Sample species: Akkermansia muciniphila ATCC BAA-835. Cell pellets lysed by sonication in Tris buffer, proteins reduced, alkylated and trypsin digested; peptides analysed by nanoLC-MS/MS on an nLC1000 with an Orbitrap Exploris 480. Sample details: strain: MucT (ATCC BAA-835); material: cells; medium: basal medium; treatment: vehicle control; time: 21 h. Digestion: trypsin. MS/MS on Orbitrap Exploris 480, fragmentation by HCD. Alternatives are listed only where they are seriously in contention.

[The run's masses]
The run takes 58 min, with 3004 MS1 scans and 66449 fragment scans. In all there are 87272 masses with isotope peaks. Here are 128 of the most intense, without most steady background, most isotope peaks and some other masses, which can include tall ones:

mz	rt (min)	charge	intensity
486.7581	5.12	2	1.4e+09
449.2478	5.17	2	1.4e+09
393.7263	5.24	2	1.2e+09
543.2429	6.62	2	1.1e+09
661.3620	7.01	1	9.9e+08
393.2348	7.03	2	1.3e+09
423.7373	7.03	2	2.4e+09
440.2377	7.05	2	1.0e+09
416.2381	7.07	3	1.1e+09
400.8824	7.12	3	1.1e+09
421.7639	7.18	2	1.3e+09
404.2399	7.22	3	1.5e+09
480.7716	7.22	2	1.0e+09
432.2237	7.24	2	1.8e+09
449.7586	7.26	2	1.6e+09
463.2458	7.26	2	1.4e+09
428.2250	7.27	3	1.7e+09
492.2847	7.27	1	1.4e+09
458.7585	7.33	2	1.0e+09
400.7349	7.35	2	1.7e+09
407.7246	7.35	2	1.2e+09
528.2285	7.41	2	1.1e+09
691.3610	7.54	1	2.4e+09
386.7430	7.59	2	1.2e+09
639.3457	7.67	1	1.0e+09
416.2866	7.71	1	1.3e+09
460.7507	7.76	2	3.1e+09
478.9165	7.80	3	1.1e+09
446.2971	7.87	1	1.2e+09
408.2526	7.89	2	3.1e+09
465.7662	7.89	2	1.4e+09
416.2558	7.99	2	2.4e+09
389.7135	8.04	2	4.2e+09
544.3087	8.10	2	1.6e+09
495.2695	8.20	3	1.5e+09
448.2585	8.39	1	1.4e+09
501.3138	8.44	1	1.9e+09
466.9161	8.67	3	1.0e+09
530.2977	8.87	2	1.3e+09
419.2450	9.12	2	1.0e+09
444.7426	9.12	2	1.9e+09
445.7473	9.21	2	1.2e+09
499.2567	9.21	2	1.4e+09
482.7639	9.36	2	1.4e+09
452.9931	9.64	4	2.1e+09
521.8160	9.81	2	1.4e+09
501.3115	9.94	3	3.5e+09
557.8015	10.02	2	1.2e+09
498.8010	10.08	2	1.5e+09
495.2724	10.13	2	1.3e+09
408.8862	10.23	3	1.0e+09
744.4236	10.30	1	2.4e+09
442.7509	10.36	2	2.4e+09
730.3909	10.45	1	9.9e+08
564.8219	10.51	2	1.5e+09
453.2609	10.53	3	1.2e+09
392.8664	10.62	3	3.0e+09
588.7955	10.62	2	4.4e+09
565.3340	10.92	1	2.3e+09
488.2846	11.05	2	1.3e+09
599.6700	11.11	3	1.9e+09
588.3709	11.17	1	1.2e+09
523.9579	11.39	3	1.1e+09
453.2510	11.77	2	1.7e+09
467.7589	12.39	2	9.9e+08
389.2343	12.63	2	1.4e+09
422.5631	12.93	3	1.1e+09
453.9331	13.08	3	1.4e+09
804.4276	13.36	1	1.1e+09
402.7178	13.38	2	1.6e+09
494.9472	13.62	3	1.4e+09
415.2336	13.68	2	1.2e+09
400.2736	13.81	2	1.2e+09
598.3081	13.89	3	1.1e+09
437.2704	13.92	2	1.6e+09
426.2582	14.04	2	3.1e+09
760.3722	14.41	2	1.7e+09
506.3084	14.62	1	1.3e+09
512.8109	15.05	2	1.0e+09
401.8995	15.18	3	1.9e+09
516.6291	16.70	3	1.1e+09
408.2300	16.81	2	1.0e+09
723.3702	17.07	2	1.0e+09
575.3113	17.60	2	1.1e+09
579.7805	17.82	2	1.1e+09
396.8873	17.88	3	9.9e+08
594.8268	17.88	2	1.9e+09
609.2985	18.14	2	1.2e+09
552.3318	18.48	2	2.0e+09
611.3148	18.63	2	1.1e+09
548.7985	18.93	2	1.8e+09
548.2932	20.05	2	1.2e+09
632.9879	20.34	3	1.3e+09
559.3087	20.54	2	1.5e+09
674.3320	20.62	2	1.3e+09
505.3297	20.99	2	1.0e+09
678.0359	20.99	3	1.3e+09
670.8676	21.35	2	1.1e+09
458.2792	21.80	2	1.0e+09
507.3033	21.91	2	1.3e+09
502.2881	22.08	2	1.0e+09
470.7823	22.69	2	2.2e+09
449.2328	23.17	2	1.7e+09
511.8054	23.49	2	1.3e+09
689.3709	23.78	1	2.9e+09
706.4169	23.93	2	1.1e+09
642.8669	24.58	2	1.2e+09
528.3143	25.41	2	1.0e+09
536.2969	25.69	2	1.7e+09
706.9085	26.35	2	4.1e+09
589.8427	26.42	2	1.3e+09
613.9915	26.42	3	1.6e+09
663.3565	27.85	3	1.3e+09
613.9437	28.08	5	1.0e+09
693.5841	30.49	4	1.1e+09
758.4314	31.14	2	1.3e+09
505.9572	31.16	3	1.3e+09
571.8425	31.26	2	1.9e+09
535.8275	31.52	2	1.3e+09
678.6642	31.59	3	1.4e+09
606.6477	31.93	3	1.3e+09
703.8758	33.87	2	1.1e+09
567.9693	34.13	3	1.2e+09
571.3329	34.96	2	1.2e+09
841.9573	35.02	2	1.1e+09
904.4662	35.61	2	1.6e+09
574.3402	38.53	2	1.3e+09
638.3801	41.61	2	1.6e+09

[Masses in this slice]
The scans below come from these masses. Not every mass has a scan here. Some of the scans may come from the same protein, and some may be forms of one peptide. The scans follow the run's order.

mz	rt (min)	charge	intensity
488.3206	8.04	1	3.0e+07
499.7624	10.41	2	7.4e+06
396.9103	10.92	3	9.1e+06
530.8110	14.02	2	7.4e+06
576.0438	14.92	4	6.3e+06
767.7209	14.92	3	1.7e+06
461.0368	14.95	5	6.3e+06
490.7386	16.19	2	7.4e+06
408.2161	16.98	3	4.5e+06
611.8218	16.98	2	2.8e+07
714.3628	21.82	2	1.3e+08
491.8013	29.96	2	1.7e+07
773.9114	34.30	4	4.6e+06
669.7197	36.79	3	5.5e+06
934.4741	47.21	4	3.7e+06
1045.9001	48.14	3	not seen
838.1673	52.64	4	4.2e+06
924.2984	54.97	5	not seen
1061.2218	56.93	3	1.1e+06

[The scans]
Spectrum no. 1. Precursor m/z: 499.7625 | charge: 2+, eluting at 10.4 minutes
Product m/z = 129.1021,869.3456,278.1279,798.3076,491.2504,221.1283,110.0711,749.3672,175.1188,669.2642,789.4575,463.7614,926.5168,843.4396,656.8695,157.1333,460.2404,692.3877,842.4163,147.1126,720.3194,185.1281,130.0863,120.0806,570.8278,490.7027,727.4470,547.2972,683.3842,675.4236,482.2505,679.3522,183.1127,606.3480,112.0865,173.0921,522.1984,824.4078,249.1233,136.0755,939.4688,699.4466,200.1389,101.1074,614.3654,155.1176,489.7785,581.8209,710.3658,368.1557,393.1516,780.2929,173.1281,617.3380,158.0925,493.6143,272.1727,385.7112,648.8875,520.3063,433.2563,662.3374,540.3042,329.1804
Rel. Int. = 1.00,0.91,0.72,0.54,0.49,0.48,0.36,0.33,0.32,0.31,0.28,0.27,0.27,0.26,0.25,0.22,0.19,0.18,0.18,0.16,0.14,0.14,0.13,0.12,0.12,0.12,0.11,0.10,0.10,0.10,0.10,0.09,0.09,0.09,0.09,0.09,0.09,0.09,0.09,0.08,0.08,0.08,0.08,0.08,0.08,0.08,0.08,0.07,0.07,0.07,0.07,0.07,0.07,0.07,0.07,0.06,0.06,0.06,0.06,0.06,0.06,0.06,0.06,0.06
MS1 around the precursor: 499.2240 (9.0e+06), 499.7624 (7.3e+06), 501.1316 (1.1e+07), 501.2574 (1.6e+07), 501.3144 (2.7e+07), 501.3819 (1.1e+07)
Candidate: RYINYNR
Match confidence: strong
Close rivals: none close
Annotated peaks: 112.0865 -> immonium R-17, 136.0755 -> immonium Y, 158.0925 -> y1-17, 175.1188 -> y1, 433.2563 -> b3, 491.2504 -> parent-17(2+), 547.2972 -> b4, 679.3522 -> y5, 710.3658 -> b5, 824.4078 -> b6, 842.4163 -> y6
Looks chimeric with: KAEFEDCR, charge 2, m/z 499.22; its peaks: 200.1389 -> b2, 278.1279 -> y2, 329.1804 -> b3, 522.1984 -> y4, 669.2642 -> y5, 720.3194 -> b6, 798.3076 -> y6, 869.3456 -> y7

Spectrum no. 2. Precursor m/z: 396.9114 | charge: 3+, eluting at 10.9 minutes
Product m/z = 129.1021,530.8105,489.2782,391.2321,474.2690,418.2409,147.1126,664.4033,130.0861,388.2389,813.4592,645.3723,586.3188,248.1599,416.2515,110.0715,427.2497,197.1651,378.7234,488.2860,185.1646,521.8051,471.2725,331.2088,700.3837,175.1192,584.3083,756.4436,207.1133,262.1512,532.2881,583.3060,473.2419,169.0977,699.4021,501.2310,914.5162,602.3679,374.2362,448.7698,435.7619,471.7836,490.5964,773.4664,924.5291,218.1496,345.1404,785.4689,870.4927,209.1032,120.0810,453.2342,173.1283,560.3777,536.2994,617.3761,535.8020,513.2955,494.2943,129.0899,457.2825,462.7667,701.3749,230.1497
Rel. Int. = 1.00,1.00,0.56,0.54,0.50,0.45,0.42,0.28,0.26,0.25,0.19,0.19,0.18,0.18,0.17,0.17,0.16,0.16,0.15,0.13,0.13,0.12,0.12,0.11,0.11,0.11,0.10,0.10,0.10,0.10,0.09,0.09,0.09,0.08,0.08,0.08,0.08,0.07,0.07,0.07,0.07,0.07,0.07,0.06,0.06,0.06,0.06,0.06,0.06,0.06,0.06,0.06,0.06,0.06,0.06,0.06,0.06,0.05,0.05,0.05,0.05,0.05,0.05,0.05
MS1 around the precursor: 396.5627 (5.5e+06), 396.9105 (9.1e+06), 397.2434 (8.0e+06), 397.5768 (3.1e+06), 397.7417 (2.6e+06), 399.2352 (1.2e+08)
Candidate: KIVRFEPATK
Match confidence: strong
Close rivals: none close
Annotated peaks: 120.0810 -> immonium F, 129.1021 -> y1-18, 130.0861 -> y1-17, 147.1126 -> y1, 230.1497 -> y2-18, 248.1599 -> y2, 378.7234 -> b6-17(2+), 391.2321 -> parent-17(3+), 416.2515 -> y4, 427.2497 -> b7-17(2+), 435.7619 -> b7(2+), 462.7667 -> b8-17(2+), 474.2690 -> y8(2+), 513.2955 -> b9-17(2+), 521.8051 -> b9(2+), 530.8105 -> y9(2+), 532.2881 -> internal VRFE, 756.4436 -> b6-17, 773.4664 -> b6, 924.5291 -> b8-17
Looks chimeric with: IKSEGAIASGVR, charge 3, m/z 396.56; its peaks: 175.1192 -> y1, 331.2088 -> y3, 418.2409 -> y4, 489.2782 -> y5, 586.3188 -> b6, 699.4021 -> b7

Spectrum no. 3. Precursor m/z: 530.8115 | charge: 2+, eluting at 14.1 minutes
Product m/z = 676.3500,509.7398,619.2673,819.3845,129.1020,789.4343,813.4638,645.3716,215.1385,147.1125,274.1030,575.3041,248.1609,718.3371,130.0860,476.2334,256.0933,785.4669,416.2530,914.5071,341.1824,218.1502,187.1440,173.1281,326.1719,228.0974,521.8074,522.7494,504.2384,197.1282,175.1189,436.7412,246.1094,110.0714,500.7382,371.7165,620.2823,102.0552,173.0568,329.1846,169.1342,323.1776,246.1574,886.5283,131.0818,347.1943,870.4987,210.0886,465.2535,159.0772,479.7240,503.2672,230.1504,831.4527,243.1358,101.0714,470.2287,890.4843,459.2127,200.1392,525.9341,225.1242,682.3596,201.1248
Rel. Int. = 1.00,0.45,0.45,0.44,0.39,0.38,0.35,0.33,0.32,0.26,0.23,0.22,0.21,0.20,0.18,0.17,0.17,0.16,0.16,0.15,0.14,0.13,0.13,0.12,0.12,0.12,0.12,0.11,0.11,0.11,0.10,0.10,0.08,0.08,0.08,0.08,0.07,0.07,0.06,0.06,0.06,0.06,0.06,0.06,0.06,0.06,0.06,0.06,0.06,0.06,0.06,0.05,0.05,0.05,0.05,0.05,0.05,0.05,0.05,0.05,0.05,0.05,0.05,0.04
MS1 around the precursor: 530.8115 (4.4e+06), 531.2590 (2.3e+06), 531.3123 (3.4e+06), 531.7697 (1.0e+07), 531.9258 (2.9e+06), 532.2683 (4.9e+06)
Compared with scan 2, the neutral mass is about 128.10 Da lighter. Recurring here: that scan's y1, y2 and y4. Moved by the same mass, divided by the ion's charge: that scan's b6 to 645.3716 (b5 here), b7(2+) to 371.7165 (b6(2+) here).
Candidate: IVRFEPATK
Match confidence: very strong
Close rivals: none close
Annotated peaks: 102.0552 -> immonium E, 129.1020 -> y1-18, 130.0860 -> y1-17, 147.1125 -> y1, 230.1504 -> y2-18, 248.1609 -> y2, 371.7165 -> b6(2+), 416.2530 -> y4, 521.8074 -> parent-18(2+), 645.3716 -> b5, 785.4669 -> a7, 813.4638 -> b7, 914.5071 -> b8
Looks chimeric with: EITVDEEAR, charge 2, m/z 531.26; its peaks: 175.1189 -> y1, 243.1358 -> b2, 246.1574 -> y2, 504.2384 -> y4, 619.2673 -> y5, 718.3371 -> y6, 819.3845 -> y7

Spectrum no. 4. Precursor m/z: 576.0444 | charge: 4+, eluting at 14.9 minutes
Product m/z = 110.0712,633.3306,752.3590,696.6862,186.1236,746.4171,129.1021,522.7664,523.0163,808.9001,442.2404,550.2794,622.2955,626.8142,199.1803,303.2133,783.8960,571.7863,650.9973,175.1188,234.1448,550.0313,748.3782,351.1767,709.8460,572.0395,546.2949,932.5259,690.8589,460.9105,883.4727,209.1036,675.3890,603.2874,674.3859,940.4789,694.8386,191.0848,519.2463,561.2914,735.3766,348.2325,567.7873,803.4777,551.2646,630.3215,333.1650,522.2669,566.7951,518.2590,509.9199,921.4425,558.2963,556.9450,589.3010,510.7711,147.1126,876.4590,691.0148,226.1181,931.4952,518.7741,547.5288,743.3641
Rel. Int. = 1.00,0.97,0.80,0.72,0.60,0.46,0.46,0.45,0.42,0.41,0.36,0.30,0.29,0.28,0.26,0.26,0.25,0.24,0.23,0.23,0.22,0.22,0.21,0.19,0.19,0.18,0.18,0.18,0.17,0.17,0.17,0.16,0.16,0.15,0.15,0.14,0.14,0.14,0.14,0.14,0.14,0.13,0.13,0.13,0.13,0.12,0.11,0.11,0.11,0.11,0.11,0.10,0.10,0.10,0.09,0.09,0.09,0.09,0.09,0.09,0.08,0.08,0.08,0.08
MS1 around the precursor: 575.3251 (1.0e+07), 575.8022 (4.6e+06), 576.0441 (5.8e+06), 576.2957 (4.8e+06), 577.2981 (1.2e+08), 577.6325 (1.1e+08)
Candidate: NVHAEALADKMTHHLSGGEKR
Match confidence: very strong
Close rivals: none close
Annotated peaks: 110.0712 -> immonium H, 175.1188 -> y1, 186.1236 -> a2, 209.1036 -> internal HA, 303.2133 -> y2, 333.1650 -> b3-18, 351.1767 -> b3, 442.2404 -> y8(2+), 460.9105 -> y12(3+), 510.7711 -> y9(2+), 519.2463 -> b14(3+), 522.7664 -> y19(4+), 523.0163 -> y19(4+) 13C, 546.2949 -> y5, 547.5288 -> y20(4+), 551.2646 -> b5, 556.9450 -> b15(3+), 561.2914 -> y10(2+), 571.7863 -> parent-17(4+), 572.0395 -> parent-17(4+) 13C, 622.2955 -> b6, 626.8142 -> y11(2+), 633.3306 -> y6, 650.9973 -> y18(3+), 690.8589 -> y12(2+), 696.6862 -> y19(3+), 709.8460 -> b13(2+), 735.3766 -> b7, 746.4171 -> y7, 748.3782 -> y13(2+), 783.8960 -> y14(2+), 883.4727 -> y8, 921.4425 -> b9, 940.4789 -> y17(2+)

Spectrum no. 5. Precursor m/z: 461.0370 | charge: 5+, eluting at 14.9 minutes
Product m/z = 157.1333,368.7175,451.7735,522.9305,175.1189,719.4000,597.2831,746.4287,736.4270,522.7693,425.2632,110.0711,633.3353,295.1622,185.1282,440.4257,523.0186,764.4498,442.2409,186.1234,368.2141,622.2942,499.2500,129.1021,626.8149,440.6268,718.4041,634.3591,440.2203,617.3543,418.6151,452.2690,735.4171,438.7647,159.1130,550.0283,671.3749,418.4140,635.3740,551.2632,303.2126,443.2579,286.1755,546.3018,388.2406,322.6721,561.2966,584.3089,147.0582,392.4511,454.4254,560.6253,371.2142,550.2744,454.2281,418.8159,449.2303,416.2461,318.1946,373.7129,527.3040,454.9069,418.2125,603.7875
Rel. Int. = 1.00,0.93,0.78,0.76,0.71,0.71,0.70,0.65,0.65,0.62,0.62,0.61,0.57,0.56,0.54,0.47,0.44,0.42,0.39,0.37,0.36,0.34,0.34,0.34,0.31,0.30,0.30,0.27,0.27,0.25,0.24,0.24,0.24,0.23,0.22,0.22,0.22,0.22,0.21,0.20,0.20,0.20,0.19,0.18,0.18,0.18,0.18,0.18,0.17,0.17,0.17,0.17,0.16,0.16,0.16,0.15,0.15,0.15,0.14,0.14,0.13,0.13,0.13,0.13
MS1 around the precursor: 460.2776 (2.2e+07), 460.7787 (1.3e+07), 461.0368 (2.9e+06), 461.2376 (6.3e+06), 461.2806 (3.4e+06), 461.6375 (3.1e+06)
The same neutral mass as scan 4, in a different charge state and at about the same time. Shared peaks include scan 4's y1, y2, y5, y6, y7, y8(2+), y10(2+) and y11(2+).
Candidate: NVHAEALADKMTHHLSGGEKR
Match confidence: very strong
Close rivals: none close
Annotated peaks: 110.0711 -> immonium H, 175.1189 -> y1, 186.1234 -> a2, 295.1622 -> y8(3+), 303.2126 -> y2, 373.7129 -> y7(2+), 418.2125 -> y11(3+), 418.4140 -> y19(5+), 418.6151 -> y19(5+) 13C, 418.8159 -> y19(5+) 13C2, 442.2409 -> y8(2+), 499.2500 -> y13(3+), 522.9305 -> y14(3+), 546.3018 -> y5, 551.2632 -> b5, 560.6253 -> y15(3+), 561.2966 -> y10(2+), 584.3089 -> y16(3+), 622.2942 -> b6, 626.8149 -> y11(2+), 633.3353 -> y6, 746.4287 -> y7

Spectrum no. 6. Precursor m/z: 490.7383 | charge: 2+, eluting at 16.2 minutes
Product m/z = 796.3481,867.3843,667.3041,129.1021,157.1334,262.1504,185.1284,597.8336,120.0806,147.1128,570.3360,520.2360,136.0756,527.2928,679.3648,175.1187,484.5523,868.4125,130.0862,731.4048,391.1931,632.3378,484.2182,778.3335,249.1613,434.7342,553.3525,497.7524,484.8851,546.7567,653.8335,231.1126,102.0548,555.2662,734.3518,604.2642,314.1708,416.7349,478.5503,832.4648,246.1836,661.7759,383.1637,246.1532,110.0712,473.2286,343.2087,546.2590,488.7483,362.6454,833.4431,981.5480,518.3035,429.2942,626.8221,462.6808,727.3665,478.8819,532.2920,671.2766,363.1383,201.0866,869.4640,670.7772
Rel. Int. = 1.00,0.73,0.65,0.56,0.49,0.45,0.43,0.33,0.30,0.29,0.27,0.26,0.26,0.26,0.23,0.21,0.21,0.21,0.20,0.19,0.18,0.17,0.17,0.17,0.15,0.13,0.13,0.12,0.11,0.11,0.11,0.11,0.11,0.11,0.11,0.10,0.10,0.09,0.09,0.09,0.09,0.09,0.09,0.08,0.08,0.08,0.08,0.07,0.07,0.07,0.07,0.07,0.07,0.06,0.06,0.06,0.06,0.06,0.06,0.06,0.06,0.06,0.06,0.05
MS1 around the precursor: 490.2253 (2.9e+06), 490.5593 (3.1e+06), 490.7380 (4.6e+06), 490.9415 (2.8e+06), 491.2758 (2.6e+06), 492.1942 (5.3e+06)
Candidate: LAEFEESR
Match confidence: very strong
Close rivals: none close
Annotated peaks: 102.0548 -> immonium E, 120.0806 -> immonium F, 157.1334 -> a2, 175.1187 -> y1, 185.1284 -> b2, 201.0866 -> internal AE, 262.1504 -> y2, 314.1708 -> b3, 391.1931 -> y3, 520.2360 -> y4, 667.3041 -> y5, 778.3335 -> y6-18, 796.3481 -> y6, 867.3843 -> y7

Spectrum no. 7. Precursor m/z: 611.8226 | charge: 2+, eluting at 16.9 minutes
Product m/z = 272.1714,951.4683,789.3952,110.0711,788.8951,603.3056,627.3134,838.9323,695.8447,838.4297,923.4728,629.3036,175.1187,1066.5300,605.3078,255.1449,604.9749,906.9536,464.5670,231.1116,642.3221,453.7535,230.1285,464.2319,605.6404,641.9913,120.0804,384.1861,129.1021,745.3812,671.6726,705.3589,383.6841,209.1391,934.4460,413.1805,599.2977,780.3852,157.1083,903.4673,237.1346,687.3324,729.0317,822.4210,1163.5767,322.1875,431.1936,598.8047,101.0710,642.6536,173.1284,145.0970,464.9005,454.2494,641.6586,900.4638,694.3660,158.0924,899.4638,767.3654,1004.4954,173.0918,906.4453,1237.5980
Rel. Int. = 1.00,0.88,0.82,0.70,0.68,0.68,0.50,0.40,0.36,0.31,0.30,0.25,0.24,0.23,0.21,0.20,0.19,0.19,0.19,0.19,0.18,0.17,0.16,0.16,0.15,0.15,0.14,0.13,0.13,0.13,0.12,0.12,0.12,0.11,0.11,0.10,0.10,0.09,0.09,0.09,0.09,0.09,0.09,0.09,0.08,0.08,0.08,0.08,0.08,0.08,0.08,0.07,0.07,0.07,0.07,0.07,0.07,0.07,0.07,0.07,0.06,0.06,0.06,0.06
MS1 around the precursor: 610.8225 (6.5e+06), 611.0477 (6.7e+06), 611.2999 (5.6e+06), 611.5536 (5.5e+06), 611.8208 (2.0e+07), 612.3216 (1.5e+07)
Candidate: RYFLNQEPR
Match confidence: very strong
Close rivals: none close
Annotated peaks: 101.0710 -> immonium Q, 120.0804 -> immonium F, 157.1083 -> y1-18, 158.0924 -> y1-17, 175.1187 -> y1, 255.1449 -> y2-17, 272.1714 -> y2, 384.1861 -> y3-17, 603.3056 -> parent-17(2+), 694.3660 -> b5, 822.4210 -> b6, 903.4673 -> y7, 923.4728 -> a7, 934.4460 -> b7-17, 951.4683 -> b7, 1066.5300 -> y8

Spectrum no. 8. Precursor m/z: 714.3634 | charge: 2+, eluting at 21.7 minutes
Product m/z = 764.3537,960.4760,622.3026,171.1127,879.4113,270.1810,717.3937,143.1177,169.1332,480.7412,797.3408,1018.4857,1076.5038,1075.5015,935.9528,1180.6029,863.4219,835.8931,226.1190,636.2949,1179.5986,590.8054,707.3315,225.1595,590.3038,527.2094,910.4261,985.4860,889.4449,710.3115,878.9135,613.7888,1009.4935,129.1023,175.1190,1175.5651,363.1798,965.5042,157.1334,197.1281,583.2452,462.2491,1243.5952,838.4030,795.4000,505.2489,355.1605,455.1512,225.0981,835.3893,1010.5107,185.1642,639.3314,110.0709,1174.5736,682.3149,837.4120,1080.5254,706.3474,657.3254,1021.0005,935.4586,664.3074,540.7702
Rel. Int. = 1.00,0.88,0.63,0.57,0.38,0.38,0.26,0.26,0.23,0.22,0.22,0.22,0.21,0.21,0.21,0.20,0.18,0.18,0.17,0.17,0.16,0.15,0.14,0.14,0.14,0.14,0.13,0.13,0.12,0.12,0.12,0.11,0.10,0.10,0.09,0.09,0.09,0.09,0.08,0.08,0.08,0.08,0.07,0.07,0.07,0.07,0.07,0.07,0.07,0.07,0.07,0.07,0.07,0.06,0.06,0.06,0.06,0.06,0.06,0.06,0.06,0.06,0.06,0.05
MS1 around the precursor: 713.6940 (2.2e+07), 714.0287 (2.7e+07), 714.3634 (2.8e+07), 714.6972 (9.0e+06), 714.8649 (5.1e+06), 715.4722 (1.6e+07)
Candidate: ALPQEGDPTLMQK
Match confidence: strong
Close rivals: none close
Annotated peaks: 129.1023 -> y1-18, 157.1334 -> a2, 613.7888 -> y11-17(2+), 622.3026 -> y11(2+), 717.3937 -> y6, 889.4449 -> y8, 1018.4857 -> y9, 1243.5952 -> y11

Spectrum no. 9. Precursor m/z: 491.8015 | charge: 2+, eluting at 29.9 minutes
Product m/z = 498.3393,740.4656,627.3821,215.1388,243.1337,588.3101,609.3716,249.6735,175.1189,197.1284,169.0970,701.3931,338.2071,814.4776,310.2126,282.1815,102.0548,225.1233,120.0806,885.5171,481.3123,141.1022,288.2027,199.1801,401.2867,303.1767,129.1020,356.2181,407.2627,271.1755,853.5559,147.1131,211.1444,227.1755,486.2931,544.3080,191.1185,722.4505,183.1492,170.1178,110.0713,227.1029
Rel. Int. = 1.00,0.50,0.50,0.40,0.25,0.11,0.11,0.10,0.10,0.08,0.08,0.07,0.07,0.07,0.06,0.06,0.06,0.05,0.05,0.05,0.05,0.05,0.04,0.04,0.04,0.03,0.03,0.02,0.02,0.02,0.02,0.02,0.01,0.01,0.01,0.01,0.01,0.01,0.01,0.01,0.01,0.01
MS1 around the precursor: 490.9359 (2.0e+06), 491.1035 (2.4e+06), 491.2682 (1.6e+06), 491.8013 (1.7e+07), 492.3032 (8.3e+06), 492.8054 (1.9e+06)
Candidate: ELIEPLIR
Match confidence: very strong
Close rivals: none close
Annotated peaks: 102.0548 -> a1, 175.1189 -> y1, 183.1492 -> internal PL-28, 199.1801 -> internal LI-28, 211.1444 -> internal PL, 215.1388 -> a2, 225.1233 -> b2-18, 227.1029 -> internal EP, 227.1755 -> internal LI, 243.1337 -> b2, 249.6735 -> y4(2+), 271.1755 -> y2-17, 288.2027 -> y2, 338.2071 -> b3-18, 356.2181 -> b3, 401.2867 -> y3, 481.3123 -> y4-17, 498.3393 -> y4, 609.3716 -> y5-18, 627.3821 -> y5, 722.4505 -> y6-18, 740.4656 -> y6, 853.5559 -> y7

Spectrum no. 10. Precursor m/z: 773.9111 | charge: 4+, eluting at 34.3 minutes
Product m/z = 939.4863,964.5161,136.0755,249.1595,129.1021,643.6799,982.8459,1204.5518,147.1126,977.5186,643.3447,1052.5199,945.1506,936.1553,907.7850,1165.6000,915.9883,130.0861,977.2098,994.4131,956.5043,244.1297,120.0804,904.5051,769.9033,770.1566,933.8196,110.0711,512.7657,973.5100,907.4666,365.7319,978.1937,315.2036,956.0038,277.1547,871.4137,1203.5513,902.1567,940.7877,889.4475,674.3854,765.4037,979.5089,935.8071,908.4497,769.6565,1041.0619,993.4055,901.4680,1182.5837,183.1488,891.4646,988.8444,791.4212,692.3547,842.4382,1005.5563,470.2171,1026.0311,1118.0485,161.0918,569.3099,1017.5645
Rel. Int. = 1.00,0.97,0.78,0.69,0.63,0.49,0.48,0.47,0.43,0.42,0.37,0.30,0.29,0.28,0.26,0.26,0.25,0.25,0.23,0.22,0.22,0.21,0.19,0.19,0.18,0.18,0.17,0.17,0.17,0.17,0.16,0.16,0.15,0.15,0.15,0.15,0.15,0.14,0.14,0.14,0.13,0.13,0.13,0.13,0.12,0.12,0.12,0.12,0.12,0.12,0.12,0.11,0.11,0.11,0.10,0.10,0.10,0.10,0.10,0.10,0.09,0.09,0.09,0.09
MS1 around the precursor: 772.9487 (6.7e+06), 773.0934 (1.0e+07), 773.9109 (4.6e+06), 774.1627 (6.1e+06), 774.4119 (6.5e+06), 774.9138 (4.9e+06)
Candidate: YINYNRDLLPPERLAEFEESRNLLK
Match confidence: strong
Close rivals: none close
Annotated peaks: 120.0804 -> immonium F, 129.1021 -> y1-18, 130.0861 -> y1-17, 136.0755 -> immonium Y, 147.1126 -> y1, 249.1595 -> a2, 277.1547 -> b2, 365.7319 -> y6(2+), 470.2171 -> b7(2+), 643.3447 -> y16(3+), 643.6799 -> y16(3+) 13C, 769.6565 -> parent-17(4+), 769.9033 -> parent-17(4+) 13C, 770.1566 -> parent-17(4+) 13C2, 915.9883 -> y15(2+), 939.4863 -> y23(3+), 945.1506 -> b23(3+), 956.0038 -> y16-17(2+), 956.5043 -> y16-17(2+) 13C, 964.5161 -> y16(2+), 979.5089 -> b16(2+), 982.8459 -> b24(3+), 1052.5199 -> b8, 1165.6000 -> b9

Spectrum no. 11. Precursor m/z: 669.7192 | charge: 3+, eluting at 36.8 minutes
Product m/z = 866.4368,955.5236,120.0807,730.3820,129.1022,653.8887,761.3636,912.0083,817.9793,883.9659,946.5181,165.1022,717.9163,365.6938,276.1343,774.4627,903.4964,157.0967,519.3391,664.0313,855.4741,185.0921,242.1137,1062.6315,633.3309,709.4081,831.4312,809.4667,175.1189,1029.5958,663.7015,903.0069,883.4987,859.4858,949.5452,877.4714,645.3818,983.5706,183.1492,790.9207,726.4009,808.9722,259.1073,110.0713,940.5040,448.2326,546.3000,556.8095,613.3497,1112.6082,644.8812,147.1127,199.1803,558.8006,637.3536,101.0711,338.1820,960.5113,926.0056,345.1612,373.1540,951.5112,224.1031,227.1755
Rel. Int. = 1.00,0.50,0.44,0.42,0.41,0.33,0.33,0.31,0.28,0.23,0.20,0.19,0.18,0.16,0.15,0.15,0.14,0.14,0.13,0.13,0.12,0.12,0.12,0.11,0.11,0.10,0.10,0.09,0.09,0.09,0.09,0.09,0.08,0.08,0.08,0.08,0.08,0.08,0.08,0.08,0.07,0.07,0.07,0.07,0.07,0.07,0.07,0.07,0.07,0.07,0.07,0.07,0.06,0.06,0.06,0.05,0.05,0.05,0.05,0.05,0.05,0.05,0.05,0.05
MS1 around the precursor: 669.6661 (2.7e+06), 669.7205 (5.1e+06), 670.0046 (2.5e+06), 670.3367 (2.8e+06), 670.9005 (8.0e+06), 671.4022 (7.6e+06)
Candidate: STLLLHLNGLLTPSSGQVR with an M+1 precursor
Match confidence: strong
Close rivals: none close
Annotated peaks: 101.0711 -> immonium Q, 110.0713 -> immonium H, 175.1189 -> y1, 365.6938 -> y7(2+), 546.3000 -> y5, 633.3309 -> y6, 730.3820 -> y7, 831.4312 -> y8, 949.5452 -> b9, 1062.6315 -> b10

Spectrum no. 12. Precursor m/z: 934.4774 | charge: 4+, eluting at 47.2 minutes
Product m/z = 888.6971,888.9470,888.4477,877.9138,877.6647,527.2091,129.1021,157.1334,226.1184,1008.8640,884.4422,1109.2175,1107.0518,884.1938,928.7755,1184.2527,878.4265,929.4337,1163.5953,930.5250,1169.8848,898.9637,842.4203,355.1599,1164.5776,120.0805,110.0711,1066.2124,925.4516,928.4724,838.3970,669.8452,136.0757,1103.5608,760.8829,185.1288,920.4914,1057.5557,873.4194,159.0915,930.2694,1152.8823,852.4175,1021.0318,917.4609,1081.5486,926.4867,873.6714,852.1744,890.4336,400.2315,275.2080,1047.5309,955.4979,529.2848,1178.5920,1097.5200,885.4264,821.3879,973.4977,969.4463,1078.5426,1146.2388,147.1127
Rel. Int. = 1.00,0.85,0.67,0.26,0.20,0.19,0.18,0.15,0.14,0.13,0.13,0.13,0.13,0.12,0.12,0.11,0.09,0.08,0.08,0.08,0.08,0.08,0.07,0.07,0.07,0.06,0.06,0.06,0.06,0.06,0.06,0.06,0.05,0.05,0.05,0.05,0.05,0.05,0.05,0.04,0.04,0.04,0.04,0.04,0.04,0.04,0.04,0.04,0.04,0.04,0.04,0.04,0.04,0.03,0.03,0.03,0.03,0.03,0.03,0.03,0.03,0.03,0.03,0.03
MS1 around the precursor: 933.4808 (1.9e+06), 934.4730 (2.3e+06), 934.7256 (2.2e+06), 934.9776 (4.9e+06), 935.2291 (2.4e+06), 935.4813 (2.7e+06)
Candidate: ALPQEGDPTLMQKIGDMILYGGSYVHETASKEKK
Match confidence: strong
Close rivals: none close
Annotated peaks: 110.0711 -> immonium H, 129.1021 -> y1-18, 136.0757 -> immonium Y, 147.1127 -> y1, 157.1334 -> a2, 185.1288 -> b2, 275.2080 -> y2, 355.1599 -> internal PQE, 527.2091 -> internal PQEGD, 529.2848 -> y9(2+), 760.8829 -> y14(2+), 842.4203 -> y15(2+), 888.4477 -> y32(4+), 888.6971 -> y32(4+) 13C, 888.9470 -> y32(4+) 13C2, 890.4336 -> y16-17(2+), 898.9637 -> y16(2+), 920.4914 -> y8, 955.4979 -> y17(2+), 1008.8640 -> y27(3+), 1021.0318 -> y18(2+), 1057.5557 -> y9, 1066.2124 -> y29(3+), 1078.5426 -> y19(2+), 1107.0518 -> y20(2+), 1109.2175 -> y30(3+), 1163.5953 -> y21(2+), 1184.2527 -> y32(3+)

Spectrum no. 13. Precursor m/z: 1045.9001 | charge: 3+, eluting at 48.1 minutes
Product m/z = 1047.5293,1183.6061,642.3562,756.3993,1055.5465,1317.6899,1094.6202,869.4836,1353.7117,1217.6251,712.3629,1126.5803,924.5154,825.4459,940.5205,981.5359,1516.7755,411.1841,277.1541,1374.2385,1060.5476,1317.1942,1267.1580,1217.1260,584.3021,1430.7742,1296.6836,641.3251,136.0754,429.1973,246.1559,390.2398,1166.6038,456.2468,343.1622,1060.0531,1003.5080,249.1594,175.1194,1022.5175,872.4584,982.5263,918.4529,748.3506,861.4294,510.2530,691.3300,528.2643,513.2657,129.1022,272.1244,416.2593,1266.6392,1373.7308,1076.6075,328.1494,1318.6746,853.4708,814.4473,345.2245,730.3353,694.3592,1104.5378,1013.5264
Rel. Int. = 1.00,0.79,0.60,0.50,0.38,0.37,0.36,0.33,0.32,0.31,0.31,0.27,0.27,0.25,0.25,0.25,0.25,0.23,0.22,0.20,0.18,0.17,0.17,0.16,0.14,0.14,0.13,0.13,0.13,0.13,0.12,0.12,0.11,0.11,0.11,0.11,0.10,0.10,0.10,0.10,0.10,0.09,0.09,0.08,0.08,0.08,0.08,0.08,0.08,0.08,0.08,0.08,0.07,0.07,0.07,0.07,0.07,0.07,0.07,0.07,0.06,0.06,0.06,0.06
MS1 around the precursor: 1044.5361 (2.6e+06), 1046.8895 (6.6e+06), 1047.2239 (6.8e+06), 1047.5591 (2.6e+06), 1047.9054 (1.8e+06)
Candidate: unknown

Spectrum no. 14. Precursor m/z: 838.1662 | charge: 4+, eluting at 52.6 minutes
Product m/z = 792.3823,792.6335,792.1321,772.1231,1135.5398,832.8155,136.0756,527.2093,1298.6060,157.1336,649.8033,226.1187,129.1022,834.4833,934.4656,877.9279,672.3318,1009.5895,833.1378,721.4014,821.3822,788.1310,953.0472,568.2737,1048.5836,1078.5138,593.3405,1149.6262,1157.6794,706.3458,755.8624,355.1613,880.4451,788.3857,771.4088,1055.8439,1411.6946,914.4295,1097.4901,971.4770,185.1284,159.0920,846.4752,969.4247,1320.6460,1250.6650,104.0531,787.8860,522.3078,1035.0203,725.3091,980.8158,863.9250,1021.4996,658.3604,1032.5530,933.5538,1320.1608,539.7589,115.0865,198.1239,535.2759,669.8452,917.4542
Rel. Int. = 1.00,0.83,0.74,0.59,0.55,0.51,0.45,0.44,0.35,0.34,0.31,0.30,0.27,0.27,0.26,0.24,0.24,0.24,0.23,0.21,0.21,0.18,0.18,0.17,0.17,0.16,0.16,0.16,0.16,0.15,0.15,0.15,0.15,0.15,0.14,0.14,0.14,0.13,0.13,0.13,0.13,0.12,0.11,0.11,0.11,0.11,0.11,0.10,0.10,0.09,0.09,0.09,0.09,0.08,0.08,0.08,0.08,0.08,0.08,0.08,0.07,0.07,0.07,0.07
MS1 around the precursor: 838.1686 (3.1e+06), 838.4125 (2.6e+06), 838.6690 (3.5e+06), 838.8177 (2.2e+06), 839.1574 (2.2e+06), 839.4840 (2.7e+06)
Compared with scan 12, this peptide measures about 385.24 Da lighter. The peaks in common include scan 12's b2. Shifted by that mass, divided by the ion's charge: scan 12's y14(2+) to 568.2737 (y11(2+) here), y15(2+) to 649.8033 (y12(2+) here), y16(2+) to 706.3458 (y13(2+) here), y20(2+) to 914.4295 (y17(2+) here), y27(3+) to 880.4451 (y24(3+) here).
Candidate: ALPQEGDPTLMQKIGDMILYGGSYVHETASK
Match confidence: strong
Close rivals: none close
Annotated peaks: 104.0531 -> immonium M, 129.1022 -> y1-18, 136.0756 -> immonium Y, 157.1336 -> a2, 185.1284 -> b2, 355.1613 -> internal PQE, 527.2093 -> internal PQEGD, 535.2759 -> y5, 539.7589 -> y10(2+), 568.2737 -> y11(2+), 649.8033 -> y12(2+), 672.3318 -> y6, 706.3458 -> y13(2+), 771.4088 -> y7, 792.1321 -> y29(4+), 792.3823 -> y29(4+) 13C, 792.6335 -> y29(4+) 13C2, 880.4451 -> y24(3+), 914.4295 -> y17(2+), 934.4656 -> y8, 980.8158 -> y27(3+), 1021.4996 -> y9, 1035.0203 -> y19(2+), 1055.8439 -> y29(3+), 1078.5138 -> y10, 1135.5398 -> y11, 1298.6060 -> y12, 1320.1608 -> y24(2+), 1411.6946 -> y13

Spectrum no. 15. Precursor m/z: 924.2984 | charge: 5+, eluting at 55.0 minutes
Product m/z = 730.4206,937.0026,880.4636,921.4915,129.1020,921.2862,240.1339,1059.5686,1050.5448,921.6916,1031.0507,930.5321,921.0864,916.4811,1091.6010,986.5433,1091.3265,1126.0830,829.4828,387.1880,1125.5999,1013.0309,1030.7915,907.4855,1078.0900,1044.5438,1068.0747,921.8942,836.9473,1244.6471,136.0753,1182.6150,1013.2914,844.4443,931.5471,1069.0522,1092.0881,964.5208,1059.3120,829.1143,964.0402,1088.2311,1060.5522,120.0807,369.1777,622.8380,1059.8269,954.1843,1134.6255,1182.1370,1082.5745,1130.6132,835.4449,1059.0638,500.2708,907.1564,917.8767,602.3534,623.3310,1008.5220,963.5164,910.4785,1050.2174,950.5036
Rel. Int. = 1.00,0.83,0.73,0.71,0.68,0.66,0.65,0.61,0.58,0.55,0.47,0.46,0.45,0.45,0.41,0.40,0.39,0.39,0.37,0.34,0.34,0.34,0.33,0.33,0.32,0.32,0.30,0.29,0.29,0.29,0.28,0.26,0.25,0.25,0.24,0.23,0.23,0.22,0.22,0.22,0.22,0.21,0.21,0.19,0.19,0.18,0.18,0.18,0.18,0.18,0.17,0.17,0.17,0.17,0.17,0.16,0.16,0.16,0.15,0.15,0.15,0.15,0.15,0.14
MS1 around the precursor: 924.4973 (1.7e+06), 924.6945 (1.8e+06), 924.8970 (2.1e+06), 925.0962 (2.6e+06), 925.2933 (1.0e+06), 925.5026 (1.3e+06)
Candidate: unassigned

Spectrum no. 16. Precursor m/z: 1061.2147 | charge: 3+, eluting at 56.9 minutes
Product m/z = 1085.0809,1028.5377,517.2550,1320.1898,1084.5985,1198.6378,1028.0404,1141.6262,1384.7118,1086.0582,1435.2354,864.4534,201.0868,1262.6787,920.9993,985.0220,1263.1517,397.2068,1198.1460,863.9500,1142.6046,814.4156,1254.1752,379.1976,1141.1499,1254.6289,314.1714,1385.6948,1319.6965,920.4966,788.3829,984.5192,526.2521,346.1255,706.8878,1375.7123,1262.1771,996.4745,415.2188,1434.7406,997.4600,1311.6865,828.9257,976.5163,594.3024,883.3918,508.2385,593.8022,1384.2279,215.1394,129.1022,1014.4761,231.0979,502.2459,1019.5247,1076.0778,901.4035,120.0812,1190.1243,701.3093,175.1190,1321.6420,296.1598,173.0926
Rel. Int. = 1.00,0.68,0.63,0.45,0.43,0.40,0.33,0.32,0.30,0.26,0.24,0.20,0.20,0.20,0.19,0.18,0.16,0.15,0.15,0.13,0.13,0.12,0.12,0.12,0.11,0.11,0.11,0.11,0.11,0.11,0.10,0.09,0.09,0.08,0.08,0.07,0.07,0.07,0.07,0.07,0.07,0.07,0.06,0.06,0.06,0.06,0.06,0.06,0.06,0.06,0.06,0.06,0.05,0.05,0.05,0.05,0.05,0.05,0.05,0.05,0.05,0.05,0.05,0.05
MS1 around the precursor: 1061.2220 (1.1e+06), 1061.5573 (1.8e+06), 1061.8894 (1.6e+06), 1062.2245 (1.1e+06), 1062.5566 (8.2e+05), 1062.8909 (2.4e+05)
Candidate: EALTEDQNILSQIAQDLIAIVDRDPAC(+71.04)R
Match confidence: moderate
Close rivals: none close
Annotated peaks: 173.0926 -> a2, 175.1190 -> y1, 201.0868 -> b2, 296.1598 -> b3-18, 314.1714 -> b3, 346.1255 -> internal TED, 397.2068 -> b4-18, 415.2188 -> b4, 517.2550 -> y4, 526.2521 -> b5-18, 593.8022 -> y10(2+), 594.3024 -> y10(2+) 13C, 706.8878 -> y12(2+), 788.3829 -> y6, 863.9500 -> y15(2+), 864.4534 -> y15(2+) 13C, 883.3918 -> b8-18, 901.4035 -> b8, 920.4966 -> y16(2+), 920.9993 -> y16(2+) 13C, 984.5192 -> y17(2+), 985.0220 -> y17(2+) 13C, 996.4745 -> b9-18, 997.4600 -> b9-17, 1014.4761 -> b9, 1019.5247 -> y18-17(2+), 1028.0404 -> y18(2+), 1028.5377 -> y18(2+) 13C, 1076.0778 -> y19-17(2+), 1198.1460 -> y21(2+), 1198.6378 -> y21(2+) 13C, 1262.1771 -> y22(2+), 1262.6787 -> y22(2+) 13C, 1319.6965 -> y23(2+), 1375.7123 -> y24-17(2+), 1384.2279 -> y24(2+), 1434.7406 -> y25(2+)

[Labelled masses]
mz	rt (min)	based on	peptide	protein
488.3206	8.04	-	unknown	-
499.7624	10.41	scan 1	RYINYNR	Signal peptidase I (B2UL14)
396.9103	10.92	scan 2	KIVRFEPATK	Signal peptidase I (B2UL14)
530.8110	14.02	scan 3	IVRFEPATK	Signal peptidase I (B2UL14)
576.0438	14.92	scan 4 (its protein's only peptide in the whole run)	NVHAEALADKMTHHLSGGEKR	Cobalt ABC transporter, ATPase subunit (B2URD8) (rests on one peptide)
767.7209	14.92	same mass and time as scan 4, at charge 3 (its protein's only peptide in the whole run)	NVHAEALADKMTHHLSGGEKR	Cobalt ABC transporter, ATPase subunit (B2URD8) (rests on one peptide)
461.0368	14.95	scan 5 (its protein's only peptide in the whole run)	NVHAEALADKMTHHLSGGEKR	Cobalt ABC transporter, ATPase subunit (B2URD8) (rests on one peptide)
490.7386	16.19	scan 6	LAEFEESR	Signal peptidase I (B2UL14)
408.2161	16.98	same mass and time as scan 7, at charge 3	RYFLNQEPR	Signal peptidase I (B2UL14)
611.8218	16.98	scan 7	RYFLNQEPR	Signal peptidase I (B2UL14)
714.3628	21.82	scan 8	ALPQEGDPTLMQK	Signal peptidase I (B2UL14)
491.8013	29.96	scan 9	ELIEPLIR	Serine acetyltransferase (B2UNZ5)
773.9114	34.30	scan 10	YINYNRDLLPPERLAEFEESRNLLK	Signal peptidase I (B2UL14)
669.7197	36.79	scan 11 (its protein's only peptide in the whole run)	STLLLHLNGLLTPSSGQVR with an M+1 precursor	Cobalt ABC transporter, ATPase subunit (B2URD8) (rests on one peptide)
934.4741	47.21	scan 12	ALPQEGDPTLMQKIGDMILYGGSYVHETASKEKK	Signal peptidase I (B2UL14)
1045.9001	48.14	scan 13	unknown	-
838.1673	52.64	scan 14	ALPQEGDPTLMQKIGDMILYGGSYVHETASK	Signal peptidase I (B2UL14)
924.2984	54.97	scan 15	unknown	-
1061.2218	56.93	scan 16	EALTEDQNILSQIAQDLIAIVDRDPAC(+71.04)R (uncertain)	Serine acetyltransferase (B2UNZ5), if the peptide is right

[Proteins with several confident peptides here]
- Scans 1, 2, 3, 6, 7, 8, 10, 12 and 14: 9 peptides of Signal peptidase I (Amuc_1465, B2UL14). These scans cover residues 55-80, 154-196 and 224-232 of its 431 residues.
- Scans 4, 5 and 11: 2 peptides of Cobalt ABC transporter, ATPase subunit (Amuc_1198, B2URD8). These scans cover residues 46-64 and 126-146 of its 256 residues.